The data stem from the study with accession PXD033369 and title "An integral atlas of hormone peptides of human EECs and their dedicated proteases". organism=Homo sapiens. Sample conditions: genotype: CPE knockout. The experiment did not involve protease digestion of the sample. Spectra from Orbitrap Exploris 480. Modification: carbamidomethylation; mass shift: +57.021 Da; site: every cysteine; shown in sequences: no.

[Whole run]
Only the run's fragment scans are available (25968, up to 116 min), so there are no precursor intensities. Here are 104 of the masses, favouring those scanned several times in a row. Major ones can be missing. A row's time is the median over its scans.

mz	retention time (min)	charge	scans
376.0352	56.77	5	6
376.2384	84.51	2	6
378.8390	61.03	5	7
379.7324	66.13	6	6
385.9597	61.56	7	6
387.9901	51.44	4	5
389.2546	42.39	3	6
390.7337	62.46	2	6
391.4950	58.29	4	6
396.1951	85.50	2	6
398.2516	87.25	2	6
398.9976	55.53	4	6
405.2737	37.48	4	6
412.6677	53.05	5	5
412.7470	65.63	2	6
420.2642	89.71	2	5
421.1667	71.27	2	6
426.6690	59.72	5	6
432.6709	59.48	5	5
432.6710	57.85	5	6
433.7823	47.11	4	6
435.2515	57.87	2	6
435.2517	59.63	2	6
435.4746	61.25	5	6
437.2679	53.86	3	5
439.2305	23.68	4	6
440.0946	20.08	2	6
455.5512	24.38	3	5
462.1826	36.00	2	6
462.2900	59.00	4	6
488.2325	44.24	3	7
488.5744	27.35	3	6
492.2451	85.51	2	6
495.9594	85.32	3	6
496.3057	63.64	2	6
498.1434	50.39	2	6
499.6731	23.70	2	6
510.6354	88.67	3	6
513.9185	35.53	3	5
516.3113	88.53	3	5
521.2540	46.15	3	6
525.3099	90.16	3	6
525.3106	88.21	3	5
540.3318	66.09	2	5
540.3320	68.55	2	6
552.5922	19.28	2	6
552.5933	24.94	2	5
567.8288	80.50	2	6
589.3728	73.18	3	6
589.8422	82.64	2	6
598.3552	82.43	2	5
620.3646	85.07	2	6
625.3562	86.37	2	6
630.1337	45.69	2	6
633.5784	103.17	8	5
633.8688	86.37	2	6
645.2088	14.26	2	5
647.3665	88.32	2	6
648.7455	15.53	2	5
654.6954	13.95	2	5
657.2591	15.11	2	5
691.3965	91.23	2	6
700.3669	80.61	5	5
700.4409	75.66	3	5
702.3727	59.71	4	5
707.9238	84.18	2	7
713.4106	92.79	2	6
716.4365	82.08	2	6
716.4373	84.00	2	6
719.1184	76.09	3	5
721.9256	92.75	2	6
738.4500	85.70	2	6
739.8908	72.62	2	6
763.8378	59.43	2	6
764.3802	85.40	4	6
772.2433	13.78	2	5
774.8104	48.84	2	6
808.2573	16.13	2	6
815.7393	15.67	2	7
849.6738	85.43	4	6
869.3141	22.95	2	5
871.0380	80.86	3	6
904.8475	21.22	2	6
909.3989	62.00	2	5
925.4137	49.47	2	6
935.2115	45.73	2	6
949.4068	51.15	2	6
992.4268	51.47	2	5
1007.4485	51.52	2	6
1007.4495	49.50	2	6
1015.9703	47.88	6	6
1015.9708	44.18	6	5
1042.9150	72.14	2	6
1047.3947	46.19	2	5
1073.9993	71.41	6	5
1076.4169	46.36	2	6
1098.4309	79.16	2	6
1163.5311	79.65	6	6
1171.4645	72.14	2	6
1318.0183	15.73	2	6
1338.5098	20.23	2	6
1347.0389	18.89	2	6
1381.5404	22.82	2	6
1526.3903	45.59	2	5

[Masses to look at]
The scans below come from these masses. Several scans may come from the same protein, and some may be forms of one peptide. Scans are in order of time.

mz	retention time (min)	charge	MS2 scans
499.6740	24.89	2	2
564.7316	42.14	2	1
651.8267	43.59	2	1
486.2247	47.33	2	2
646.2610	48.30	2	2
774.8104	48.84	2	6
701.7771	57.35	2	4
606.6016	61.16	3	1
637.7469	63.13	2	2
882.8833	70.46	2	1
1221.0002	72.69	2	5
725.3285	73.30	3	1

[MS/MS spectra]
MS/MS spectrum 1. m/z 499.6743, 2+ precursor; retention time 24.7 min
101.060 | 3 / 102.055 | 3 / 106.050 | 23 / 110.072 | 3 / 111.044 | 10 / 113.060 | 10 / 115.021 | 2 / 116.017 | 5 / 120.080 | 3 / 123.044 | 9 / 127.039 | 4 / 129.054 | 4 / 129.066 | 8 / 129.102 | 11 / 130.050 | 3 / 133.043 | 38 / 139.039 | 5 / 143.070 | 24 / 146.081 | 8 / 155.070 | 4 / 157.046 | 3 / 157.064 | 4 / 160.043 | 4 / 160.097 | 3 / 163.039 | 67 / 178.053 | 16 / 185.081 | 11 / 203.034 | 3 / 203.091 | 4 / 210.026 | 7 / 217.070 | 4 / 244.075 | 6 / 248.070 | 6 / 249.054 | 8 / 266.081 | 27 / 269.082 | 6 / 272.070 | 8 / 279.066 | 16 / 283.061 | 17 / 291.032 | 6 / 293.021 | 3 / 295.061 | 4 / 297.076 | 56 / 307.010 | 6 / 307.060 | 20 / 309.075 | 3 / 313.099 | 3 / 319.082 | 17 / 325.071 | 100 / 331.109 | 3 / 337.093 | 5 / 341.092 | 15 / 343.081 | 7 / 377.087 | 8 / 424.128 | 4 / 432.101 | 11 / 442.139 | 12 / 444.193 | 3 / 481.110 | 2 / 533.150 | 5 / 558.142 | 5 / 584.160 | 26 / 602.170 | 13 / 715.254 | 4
First choice: [Gln->pyro-Glu]-QCCTSICS [90%]
Fragment annotation:
106.050  y1
266.081  y2
272.070  b2
432.101  b3
533.150  b4
248.070  y2-H2O
602.170  b5-H2O
715.254  b6-H2O
244.075  a2
133.043  C(cam) immonium

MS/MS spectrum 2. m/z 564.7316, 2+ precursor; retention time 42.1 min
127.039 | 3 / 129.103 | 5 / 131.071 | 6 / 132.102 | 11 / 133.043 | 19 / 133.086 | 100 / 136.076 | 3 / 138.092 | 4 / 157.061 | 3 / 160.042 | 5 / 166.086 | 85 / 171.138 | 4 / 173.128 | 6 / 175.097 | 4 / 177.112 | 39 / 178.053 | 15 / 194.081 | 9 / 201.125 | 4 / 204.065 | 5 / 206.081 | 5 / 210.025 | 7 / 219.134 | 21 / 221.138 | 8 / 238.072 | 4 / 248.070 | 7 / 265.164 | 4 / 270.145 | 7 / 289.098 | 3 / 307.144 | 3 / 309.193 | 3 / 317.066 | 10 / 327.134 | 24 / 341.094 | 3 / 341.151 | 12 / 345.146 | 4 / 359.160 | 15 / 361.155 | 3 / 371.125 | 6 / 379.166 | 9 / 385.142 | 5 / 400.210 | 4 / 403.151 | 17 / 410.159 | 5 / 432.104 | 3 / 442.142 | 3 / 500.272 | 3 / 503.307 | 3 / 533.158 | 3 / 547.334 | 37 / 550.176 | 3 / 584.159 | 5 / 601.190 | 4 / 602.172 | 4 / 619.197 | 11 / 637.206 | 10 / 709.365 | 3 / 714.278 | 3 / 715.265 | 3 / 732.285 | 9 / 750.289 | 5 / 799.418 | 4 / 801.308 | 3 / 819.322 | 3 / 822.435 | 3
First choice: QCCTSICSL [90%]
Fragment annotation:
132.102  y1
219.134  y2
379.166  y3
289.098  b2
550.176  b4
637.206  b5
750.289  b6
201.125  y2-H2O
361.155  y3-H2O
432.104  b3-NH3
533.158  b4-NH3
619.197  b5-H2O
732.285  b6-H2O
133.043  C(cam) immonium

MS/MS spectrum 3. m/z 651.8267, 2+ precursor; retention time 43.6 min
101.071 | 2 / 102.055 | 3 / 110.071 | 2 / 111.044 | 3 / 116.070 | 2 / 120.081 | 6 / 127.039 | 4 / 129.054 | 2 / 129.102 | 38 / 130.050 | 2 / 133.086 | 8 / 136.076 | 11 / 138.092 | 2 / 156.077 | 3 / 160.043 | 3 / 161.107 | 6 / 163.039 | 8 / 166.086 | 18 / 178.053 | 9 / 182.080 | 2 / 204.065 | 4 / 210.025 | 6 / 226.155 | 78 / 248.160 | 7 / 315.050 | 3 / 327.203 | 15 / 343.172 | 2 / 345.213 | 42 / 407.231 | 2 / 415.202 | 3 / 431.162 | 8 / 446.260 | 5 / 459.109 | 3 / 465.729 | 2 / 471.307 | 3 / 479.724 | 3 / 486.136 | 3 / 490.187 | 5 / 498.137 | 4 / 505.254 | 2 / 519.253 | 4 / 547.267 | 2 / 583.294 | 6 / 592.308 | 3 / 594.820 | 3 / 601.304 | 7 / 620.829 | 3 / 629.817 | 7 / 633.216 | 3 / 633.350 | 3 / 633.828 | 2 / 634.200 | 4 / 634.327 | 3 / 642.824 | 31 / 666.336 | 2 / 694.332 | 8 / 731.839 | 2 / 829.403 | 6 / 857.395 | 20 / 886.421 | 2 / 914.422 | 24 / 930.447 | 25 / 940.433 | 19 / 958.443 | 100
First choice: GERGFFYTPKT [99%]
Fragment annotation:
248.160  y2
345.213  y3
446.260  y4
343.172  b3
547.267  b5
694.332  b6
857.395  b7
958.443  b8
479.724  b8++
102.055  y1-H2O
327.203  y3-H2O
940.433  b8-H2O
583.294  b10-H2O++
666.336  a6
829.403  a7
930.447  a8
642.824  parent-H2O++
226.155  internal PK
120.081  F immonium
136.076  Y immonium

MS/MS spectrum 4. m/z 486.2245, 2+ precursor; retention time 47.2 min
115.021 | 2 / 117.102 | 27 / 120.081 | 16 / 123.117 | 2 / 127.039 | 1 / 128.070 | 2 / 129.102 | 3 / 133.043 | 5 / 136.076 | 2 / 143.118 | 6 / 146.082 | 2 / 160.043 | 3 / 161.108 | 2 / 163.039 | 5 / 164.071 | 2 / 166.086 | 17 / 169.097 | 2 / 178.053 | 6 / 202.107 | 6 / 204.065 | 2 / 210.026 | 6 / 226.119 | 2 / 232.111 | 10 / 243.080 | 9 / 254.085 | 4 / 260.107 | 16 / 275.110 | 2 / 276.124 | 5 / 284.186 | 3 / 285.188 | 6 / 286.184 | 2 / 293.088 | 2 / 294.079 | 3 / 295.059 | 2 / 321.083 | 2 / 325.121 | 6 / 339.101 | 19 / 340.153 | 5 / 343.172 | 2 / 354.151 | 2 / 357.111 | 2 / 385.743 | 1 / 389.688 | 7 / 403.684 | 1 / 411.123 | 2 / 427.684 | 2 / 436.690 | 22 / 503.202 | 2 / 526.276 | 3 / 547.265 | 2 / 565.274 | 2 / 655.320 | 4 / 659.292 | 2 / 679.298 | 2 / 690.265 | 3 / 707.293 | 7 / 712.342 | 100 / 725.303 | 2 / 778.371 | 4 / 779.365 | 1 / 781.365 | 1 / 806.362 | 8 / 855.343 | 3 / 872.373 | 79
First choice: VCGERGFF [99%]
Fragment annotation:
166.086  y1
526.276  y4
655.320  y5
712.342  y6
872.373  y7
436.690  y7++
260.107  b2
659.292  b6
806.362  b7
403.684  b7++
855.343  y7-NH3
427.684  y7-H2O++
232.111  a2
778.371  a7
343.172  internal GER
503.202  internal CGER
120.081  F immonium
133.043  C(cam) immonium

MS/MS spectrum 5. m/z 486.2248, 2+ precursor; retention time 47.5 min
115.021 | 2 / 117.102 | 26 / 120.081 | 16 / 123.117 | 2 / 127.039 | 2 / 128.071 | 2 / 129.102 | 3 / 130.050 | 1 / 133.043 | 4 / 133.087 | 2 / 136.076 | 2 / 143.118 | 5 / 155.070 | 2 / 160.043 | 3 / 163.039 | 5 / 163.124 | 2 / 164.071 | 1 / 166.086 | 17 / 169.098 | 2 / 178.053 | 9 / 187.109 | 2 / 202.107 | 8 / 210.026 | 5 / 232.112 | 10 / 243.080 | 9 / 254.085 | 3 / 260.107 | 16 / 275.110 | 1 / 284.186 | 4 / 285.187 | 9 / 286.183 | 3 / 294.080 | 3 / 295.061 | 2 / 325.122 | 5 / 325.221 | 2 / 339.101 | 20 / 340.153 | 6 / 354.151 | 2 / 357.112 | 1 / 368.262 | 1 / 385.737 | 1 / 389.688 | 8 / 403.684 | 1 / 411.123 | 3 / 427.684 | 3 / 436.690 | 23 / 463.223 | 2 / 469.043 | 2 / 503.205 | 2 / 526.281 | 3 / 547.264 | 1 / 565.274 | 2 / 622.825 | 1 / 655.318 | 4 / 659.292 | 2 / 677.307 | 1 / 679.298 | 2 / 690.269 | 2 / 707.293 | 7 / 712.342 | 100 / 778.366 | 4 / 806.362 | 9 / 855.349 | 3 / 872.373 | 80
The same precursor as scan 4 and at about the same time. Shared peaks include that scan's b7, b7++, y1, y4, y5, y6, y7 and y7++.
First choice: VCGERGFF [99%]
Fragment annotation:
166.086  y1
526.281  y4
655.318  y5
712.342  y6
872.373  y7
436.690  y7++
260.107  b2
659.292  b6
806.362  b7
403.684  b7++
855.349  y7-NH3
427.684  y7-H2O++
232.112  a2
778.366  a7
503.205  internal CGER
120.081  F immonium
133.043  C(cam) immonium

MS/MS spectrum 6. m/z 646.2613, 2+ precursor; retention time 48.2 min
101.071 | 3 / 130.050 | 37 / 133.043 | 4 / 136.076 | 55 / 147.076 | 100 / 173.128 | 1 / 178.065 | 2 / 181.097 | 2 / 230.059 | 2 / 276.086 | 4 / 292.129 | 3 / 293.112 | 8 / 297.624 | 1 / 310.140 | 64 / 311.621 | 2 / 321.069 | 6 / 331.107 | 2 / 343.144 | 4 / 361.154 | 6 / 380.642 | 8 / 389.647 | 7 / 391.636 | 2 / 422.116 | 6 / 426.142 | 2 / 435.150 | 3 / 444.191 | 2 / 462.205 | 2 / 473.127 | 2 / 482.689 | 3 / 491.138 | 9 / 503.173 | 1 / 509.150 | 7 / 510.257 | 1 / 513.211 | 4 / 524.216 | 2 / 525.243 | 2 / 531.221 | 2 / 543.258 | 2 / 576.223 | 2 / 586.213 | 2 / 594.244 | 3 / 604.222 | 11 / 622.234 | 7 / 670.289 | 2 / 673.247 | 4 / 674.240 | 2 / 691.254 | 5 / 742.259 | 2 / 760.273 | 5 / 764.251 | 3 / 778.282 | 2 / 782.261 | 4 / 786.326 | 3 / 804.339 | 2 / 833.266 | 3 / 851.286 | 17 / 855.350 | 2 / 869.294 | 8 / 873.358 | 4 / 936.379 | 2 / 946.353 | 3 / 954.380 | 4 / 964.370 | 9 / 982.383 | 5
First choice: CCTSICSLYQ [99%]
Fragment annotation:
147.076  y1
310.140  y2
510.257  y4
670.289  y5
321.069  b2
422.116  b3
509.150  b4
622.234  b5
782.261  b6
869.294  b7
982.383  b8
130.050  y1-NH3
292.129  y2-H2O
293.112  y2-NH3
491.138  b4-H2O
604.222  b5-H2O
764.251  b6-H2O
851.286  b7-H2O
964.370  b8-H2O
133.043  a1
954.380  a8
343.144  internal SIC-H2O
361.154  internal SIC
462.205  internal CTSI
524.216  internal CSLY
101.071  Q immonium
136.076  Y immonium

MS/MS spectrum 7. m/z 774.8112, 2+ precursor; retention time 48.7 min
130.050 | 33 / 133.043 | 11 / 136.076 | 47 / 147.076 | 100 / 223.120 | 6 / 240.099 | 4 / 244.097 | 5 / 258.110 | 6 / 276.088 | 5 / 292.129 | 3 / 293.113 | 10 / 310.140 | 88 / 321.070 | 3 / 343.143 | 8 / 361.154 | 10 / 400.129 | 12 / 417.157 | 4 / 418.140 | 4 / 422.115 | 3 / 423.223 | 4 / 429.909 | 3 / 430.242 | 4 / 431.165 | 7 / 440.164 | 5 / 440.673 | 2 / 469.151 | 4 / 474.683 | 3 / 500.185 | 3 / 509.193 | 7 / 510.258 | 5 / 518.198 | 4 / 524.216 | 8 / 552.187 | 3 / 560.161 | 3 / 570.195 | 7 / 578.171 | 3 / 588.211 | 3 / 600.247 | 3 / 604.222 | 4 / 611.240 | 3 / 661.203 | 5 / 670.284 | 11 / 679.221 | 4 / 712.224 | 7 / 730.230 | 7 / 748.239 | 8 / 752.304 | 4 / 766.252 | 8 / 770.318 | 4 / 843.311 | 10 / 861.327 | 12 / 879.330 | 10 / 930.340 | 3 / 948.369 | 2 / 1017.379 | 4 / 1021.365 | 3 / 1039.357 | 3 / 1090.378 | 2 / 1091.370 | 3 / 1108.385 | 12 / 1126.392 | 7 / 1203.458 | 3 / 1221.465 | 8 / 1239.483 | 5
Compared with scan 6, this peptide measures about 257.10 Da heavier. Recurring here: scan 6's y1, y2, y4 and y5. Moved by the same mass: scan 6's b2 to 578.171 (b4 here), b3 to 679.221 (b5 here), b4 to 766.252 (b6 here), b5 to 879.330 (b7 here), b6 to 1039.357 (b8 here).
First choice: EQCCTSICSLYQ [99%]
Fragment annotation:
147.076  y1
310.140  y2
423.223  y3
510.258  y4
670.284  y5
258.110  b2
418.140  b3
578.171  b4
679.221  b5
766.252  b6
879.330  b7
1039.357  b8
1126.392  b9
1239.483  b10
130.050  y1-NH3
292.129  y2-H2O
293.113  y2-NH3
240.099  b2-H2O
400.129  b3-H2O
560.161  b4-H2O
661.203  b5-H2O
748.239  b6-H2O
861.327  b7-H2O
1021.365  b8-H2O
1108.385  b9-H2O
1221.465  b10-H2O
321.070  internal CC
343.143  internal SIC-H2O
361.154  internal SIC
422.115  internal CCT
524.216  internal CSLY
133.043  C(cam) immonium
136.076  Y immonium

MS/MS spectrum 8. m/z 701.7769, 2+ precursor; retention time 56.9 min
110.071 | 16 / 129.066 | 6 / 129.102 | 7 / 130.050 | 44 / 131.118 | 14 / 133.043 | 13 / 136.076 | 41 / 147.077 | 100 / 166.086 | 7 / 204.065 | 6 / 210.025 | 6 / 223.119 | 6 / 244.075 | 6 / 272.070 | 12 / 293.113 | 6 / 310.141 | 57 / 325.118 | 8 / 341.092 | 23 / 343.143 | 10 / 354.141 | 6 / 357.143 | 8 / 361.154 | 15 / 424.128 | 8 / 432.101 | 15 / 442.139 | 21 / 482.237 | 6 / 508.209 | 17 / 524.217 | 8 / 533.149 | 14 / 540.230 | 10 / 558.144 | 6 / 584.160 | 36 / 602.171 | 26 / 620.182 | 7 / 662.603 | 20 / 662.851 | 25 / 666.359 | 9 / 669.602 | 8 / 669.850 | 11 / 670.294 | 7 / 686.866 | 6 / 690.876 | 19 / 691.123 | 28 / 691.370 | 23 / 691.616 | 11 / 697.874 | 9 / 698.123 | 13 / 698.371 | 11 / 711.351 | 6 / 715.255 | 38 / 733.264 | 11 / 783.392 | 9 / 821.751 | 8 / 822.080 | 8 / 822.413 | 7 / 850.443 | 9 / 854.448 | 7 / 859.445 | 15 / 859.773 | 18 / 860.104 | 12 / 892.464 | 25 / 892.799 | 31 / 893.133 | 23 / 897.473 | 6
Relative to scan 1, this peptide measures about 404.21 Da heavier. Shared peaks include that scan's b2, b3 and b4.
First choice: [Gln->pyro-Glu]-QCCTSICSLYQ [99%]
Fragment annotation:
147.077  y1
310.141  y2
272.070  b2
432.101  b3
533.149  b4
620.182  b5
733.264  b6
129.066  y1-H2O
130.050  y1-NH3
293.113  y2-NH3
602.171  b5-H2O
715.255  b6-H2O
244.075  a2
343.143  internal SIC-H2O
361.154  internal SIC
524.217  internal CSLY
133.043  C(cam) immonium
136.076  Y immonium

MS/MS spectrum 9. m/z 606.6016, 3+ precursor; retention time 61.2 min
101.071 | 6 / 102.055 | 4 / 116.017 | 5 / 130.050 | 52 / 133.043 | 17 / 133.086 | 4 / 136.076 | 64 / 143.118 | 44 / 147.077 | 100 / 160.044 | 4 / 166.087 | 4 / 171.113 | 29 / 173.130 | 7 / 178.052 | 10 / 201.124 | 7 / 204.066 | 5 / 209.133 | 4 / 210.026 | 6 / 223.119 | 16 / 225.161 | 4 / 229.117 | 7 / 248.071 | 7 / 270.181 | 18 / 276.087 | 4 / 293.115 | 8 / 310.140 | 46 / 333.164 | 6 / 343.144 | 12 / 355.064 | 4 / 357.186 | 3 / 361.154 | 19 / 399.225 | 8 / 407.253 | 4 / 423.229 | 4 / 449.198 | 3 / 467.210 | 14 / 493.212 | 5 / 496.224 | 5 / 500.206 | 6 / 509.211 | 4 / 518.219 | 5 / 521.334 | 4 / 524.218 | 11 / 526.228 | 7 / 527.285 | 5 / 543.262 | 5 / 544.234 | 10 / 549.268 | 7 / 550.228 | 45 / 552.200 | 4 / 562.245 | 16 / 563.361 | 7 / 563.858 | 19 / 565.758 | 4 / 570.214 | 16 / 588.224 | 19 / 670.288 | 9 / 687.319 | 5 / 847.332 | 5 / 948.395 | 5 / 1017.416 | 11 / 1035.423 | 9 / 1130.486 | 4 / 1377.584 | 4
Compared with scan 7, the neutral mass is about 269.18 Da heavier. The peaks in common include that scan's y1, y2, y3 and y5. Shifted by that mass: that scan's b2 to 527.285 (b5 here), b3 to 687.319 (b6 here), b5 to 948.395 (b8 here), b6 to 1035.423 (b9 here).
First choice: GIVEQCCTSICSLYQ [99%]
Fragment annotation:
147.077  y1
310.140  y2
423.229  y3
670.288  y5
171.113  b2
270.181  b3
399.225  b4
527.285  b5
687.319  b6
948.395  b8
1035.423  b9
130.050  y1-NH3
293.115  y2-NH3
1017.416  b9-H2O
1130.486  b10-H2O
143.118  a2
173.130  internal SI-CO
201.124  internal SI
229.117  internal VE
248.071  internal CS
343.144  internal SIC-H2O
361.154  internal SIC
524.218  internal CSLY
101.071  Q immonium
102.055  E immonium
133.043  C(cam) immonium
136.076  Y immonium

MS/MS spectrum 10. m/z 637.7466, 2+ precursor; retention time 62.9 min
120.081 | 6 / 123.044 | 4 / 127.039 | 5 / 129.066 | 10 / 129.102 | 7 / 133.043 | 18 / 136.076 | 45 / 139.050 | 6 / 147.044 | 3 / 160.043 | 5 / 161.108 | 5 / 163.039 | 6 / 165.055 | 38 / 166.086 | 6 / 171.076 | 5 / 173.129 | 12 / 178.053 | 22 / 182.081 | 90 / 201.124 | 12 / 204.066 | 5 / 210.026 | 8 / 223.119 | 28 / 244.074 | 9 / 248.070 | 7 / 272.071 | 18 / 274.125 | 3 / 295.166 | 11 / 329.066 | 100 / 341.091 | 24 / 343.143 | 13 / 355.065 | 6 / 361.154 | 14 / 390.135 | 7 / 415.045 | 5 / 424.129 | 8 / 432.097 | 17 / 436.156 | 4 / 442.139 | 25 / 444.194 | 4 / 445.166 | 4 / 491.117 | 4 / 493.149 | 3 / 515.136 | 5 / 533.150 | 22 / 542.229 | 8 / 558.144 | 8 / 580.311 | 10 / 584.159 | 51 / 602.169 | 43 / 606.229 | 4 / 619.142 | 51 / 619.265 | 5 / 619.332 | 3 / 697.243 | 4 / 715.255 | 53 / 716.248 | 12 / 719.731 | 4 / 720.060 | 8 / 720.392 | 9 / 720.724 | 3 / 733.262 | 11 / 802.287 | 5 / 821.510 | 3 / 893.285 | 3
Relative to scan 8, this peptide measures about 128.06 Da lighter. Shared peaks include scan 8's b2, b3, b4 and b6. Shifted by that mass: scan 8's y2 to 182.081 (y1 here).
First choice: [Gln->pyro-Glu]-QCCTSICSLY [99%]
Fragment annotation:
182.081  y1
295.166  y2
542.229  y4
272.071  b2
432.097  b3
533.150  b4
733.262  b6
515.136  b4-H2O
602.169  b5-H2O
715.255  b6-H2O
244.074  a2
343.143  internal SIC-H2O
361.154  internal SIC
133.043  C(cam) immonium
136.076  Y immonium

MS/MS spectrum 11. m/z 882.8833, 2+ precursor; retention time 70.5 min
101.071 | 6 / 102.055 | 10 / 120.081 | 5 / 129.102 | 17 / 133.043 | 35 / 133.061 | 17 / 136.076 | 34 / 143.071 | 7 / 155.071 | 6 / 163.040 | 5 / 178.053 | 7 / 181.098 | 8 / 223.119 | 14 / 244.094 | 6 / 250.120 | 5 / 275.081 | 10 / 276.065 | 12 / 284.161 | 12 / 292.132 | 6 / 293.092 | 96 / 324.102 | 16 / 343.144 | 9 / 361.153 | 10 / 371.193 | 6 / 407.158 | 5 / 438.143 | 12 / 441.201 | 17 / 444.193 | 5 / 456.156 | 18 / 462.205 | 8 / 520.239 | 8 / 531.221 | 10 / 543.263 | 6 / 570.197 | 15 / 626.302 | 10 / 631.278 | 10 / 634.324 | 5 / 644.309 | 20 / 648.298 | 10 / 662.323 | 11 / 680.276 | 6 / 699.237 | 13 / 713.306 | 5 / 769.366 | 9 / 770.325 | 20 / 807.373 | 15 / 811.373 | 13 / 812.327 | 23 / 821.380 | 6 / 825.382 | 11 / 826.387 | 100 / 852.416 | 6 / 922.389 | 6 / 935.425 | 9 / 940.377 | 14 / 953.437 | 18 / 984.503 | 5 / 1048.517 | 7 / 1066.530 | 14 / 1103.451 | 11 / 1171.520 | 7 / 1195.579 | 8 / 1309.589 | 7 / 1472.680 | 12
First choice: TSICSLYQLENYCN [99%]
Fragment annotation:
133.061  y1
293.092  y2
456.156  y3
570.197  y4
699.237  y5
812.327  y6
940.377  y7
1103.451  y8
462.205  b4
662.323  b6
825.382  b7
953.437  b8
1066.530  b9
1195.579  b10
1309.589  b11
1472.680  b12
275.081  y2-H2O
276.065  y2-NH3
438.143  y3-H2O
922.389  y7-H2O
284.161  b3-H2O
444.193  b4-H2O
531.221  b5-H2O
644.309  b6-H2O
807.373  b7-H2O
935.425  b8-H2O
1048.517  b9-H2O
634.324  a6
244.094  internal EN
292.132  internal YQ
324.102  internal YC
343.144  internal SIC-H2O
361.153  internal SIC
371.193  internal QLE
407.158  internal ENY
520.239  internal LENY
101.071  Q immonium
102.055  E immonium
133.043  C(cam) immonium
136.076  Y immonium

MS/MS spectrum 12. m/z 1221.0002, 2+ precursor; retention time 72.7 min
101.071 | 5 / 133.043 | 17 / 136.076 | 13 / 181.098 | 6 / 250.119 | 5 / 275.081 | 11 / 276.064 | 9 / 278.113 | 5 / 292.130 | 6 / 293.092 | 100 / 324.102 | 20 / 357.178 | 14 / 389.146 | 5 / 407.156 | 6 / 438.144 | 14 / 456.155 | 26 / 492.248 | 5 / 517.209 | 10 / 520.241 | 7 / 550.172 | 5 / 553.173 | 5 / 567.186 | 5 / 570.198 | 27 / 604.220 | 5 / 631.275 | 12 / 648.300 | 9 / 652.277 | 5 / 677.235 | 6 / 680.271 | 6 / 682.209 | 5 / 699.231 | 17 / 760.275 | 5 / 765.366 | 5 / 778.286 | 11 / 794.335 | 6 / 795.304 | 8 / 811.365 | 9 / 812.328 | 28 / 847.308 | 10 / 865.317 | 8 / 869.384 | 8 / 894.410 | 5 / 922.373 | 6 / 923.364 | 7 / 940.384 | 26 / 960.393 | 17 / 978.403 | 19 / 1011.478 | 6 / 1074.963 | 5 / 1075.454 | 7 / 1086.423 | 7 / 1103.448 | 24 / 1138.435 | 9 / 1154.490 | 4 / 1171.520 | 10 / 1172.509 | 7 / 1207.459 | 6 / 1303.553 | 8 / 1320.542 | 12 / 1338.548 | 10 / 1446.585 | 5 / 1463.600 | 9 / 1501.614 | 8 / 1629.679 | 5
Against scan 11, this peptide measures about 676.23 Da heavier. Shared peaks include scan 11's y2, y3, y4, y6, y7 and y8. Moved by the same mass: scan 11's b4 to 1138.435 (b9 here), b6 to 1338.548 (b11 here), b7 to 1501.614 (b12 here), b8 to 1629.679 (b13 here).
First choice: VEQCCTSICSLYQLENYCN [99%]
Fragment annotation:
293.092  y2
456.155  y3
570.198  y4
812.328  y6
940.384  y7
1103.448  y8
1303.553  y10
1463.600  y11
357.178  b3
517.209  b4
677.235  b5
778.286  b6
865.317  b7
978.403  b8
1138.435  b9
1338.548  b11
1501.614  b12
1629.679  b13
275.081  y2-H2O
276.064  y2-NH3
438.144  y3-H2O
553.173  y4-NH3
682.209  y5-NH3
795.304  y6-NH3
922.373  y7-H2O
923.364  y7-NH3
1086.423  y8-NH3
760.275  b6-H2O
847.308  b7-H2O
960.393  b8-H2O
1207.459  b10-H2O
1320.542  b11-H2O
250.119  internal NY-CO
278.113  internal NY
292.130  internal YQ
324.102  internal YC
389.146  internal ENY-H2O
407.156  internal ENY
492.248  internal SLYQ
520.241  internal LENY
550.172  internal QCCT
567.186  internal ENYC
101.071  Q immonium
133.043  C(cam) immonium
136.076  Y immonium

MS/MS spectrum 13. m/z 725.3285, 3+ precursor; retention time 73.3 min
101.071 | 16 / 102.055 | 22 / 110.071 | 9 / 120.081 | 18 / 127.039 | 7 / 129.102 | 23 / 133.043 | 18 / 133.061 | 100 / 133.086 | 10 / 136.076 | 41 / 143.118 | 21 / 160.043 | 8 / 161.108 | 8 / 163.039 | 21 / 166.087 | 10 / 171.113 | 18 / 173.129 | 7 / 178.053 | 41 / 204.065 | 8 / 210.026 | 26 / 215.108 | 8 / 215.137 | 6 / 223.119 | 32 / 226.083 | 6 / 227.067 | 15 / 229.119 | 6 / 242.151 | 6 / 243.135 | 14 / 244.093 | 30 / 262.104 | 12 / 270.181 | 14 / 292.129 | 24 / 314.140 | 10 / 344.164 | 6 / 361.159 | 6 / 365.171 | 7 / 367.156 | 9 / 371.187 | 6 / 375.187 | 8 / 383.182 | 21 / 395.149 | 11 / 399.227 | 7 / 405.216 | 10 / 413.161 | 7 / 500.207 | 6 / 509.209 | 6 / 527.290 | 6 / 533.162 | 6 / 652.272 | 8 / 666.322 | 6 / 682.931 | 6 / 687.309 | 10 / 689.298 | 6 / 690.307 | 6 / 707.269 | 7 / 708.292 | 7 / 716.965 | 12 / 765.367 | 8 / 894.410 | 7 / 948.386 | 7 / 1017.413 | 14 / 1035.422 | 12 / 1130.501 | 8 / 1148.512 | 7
Relative to scan 9, this peptide measures about 356.18 Da heavier. The peaks in common include that scan's b2, b3, b4, b5, b6, b8 and b9. Moved by the same mass: that scan's y2 to 666.322 (y5 here).
First choice: GIVEQCCTSICSLYQLEN [99%]
Fragment annotation:
133.061  y1
262.104  y2
375.187  y3
666.322  y5
171.113  b2
270.181  b3
399.227  b4
527.290  b5
687.309  b6
948.386  b8
1035.422  b9
1148.512  b10
244.093  y2-H2O
1017.413  b9-H2O
1130.501  b10-H2O
143.118  a2
405.216  internal LYQ
101.071  Q immonium
102.055  E immonium
133.043  C(cam) immonium
136.076  Y immonium

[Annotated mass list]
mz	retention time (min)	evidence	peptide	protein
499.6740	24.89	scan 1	[Gln->pyro-Glu]-QCCTSICS	INS
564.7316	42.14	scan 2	QCCTSICSL	INS
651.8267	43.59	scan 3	GERGFFYTPKT	INS (or a close relative)
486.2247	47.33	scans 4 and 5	VCGERGFF	INS (or a close relative)
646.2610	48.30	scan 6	CCTSICSLYQ	INS
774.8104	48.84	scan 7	EQCCTSICSLYQ	INS
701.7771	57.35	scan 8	[Gln->pyro-Glu]-QCCTSICSLYQ	INS
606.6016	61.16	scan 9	GIVEQCCTSICSLYQ	INS
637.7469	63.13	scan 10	[Gln->pyro-Glu]-QCCTSICSLY	INS
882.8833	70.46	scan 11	TSICSLYQLENYCN	INS
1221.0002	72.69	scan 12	VEQCCTSICSLYQLENYCN	INS
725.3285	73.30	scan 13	GIVEQCCTSICSLYQLEN	INS

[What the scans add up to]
- Scans 1, 2, 3, 4, 5, 6, 7, 8, 9, 10, 11, 12 and 13: 12 peptides of Insulin (INS, P01308). These scans cover residues 42-54 and 90-110 of its 110 residues. 2 of the peptides could also come from a close relative.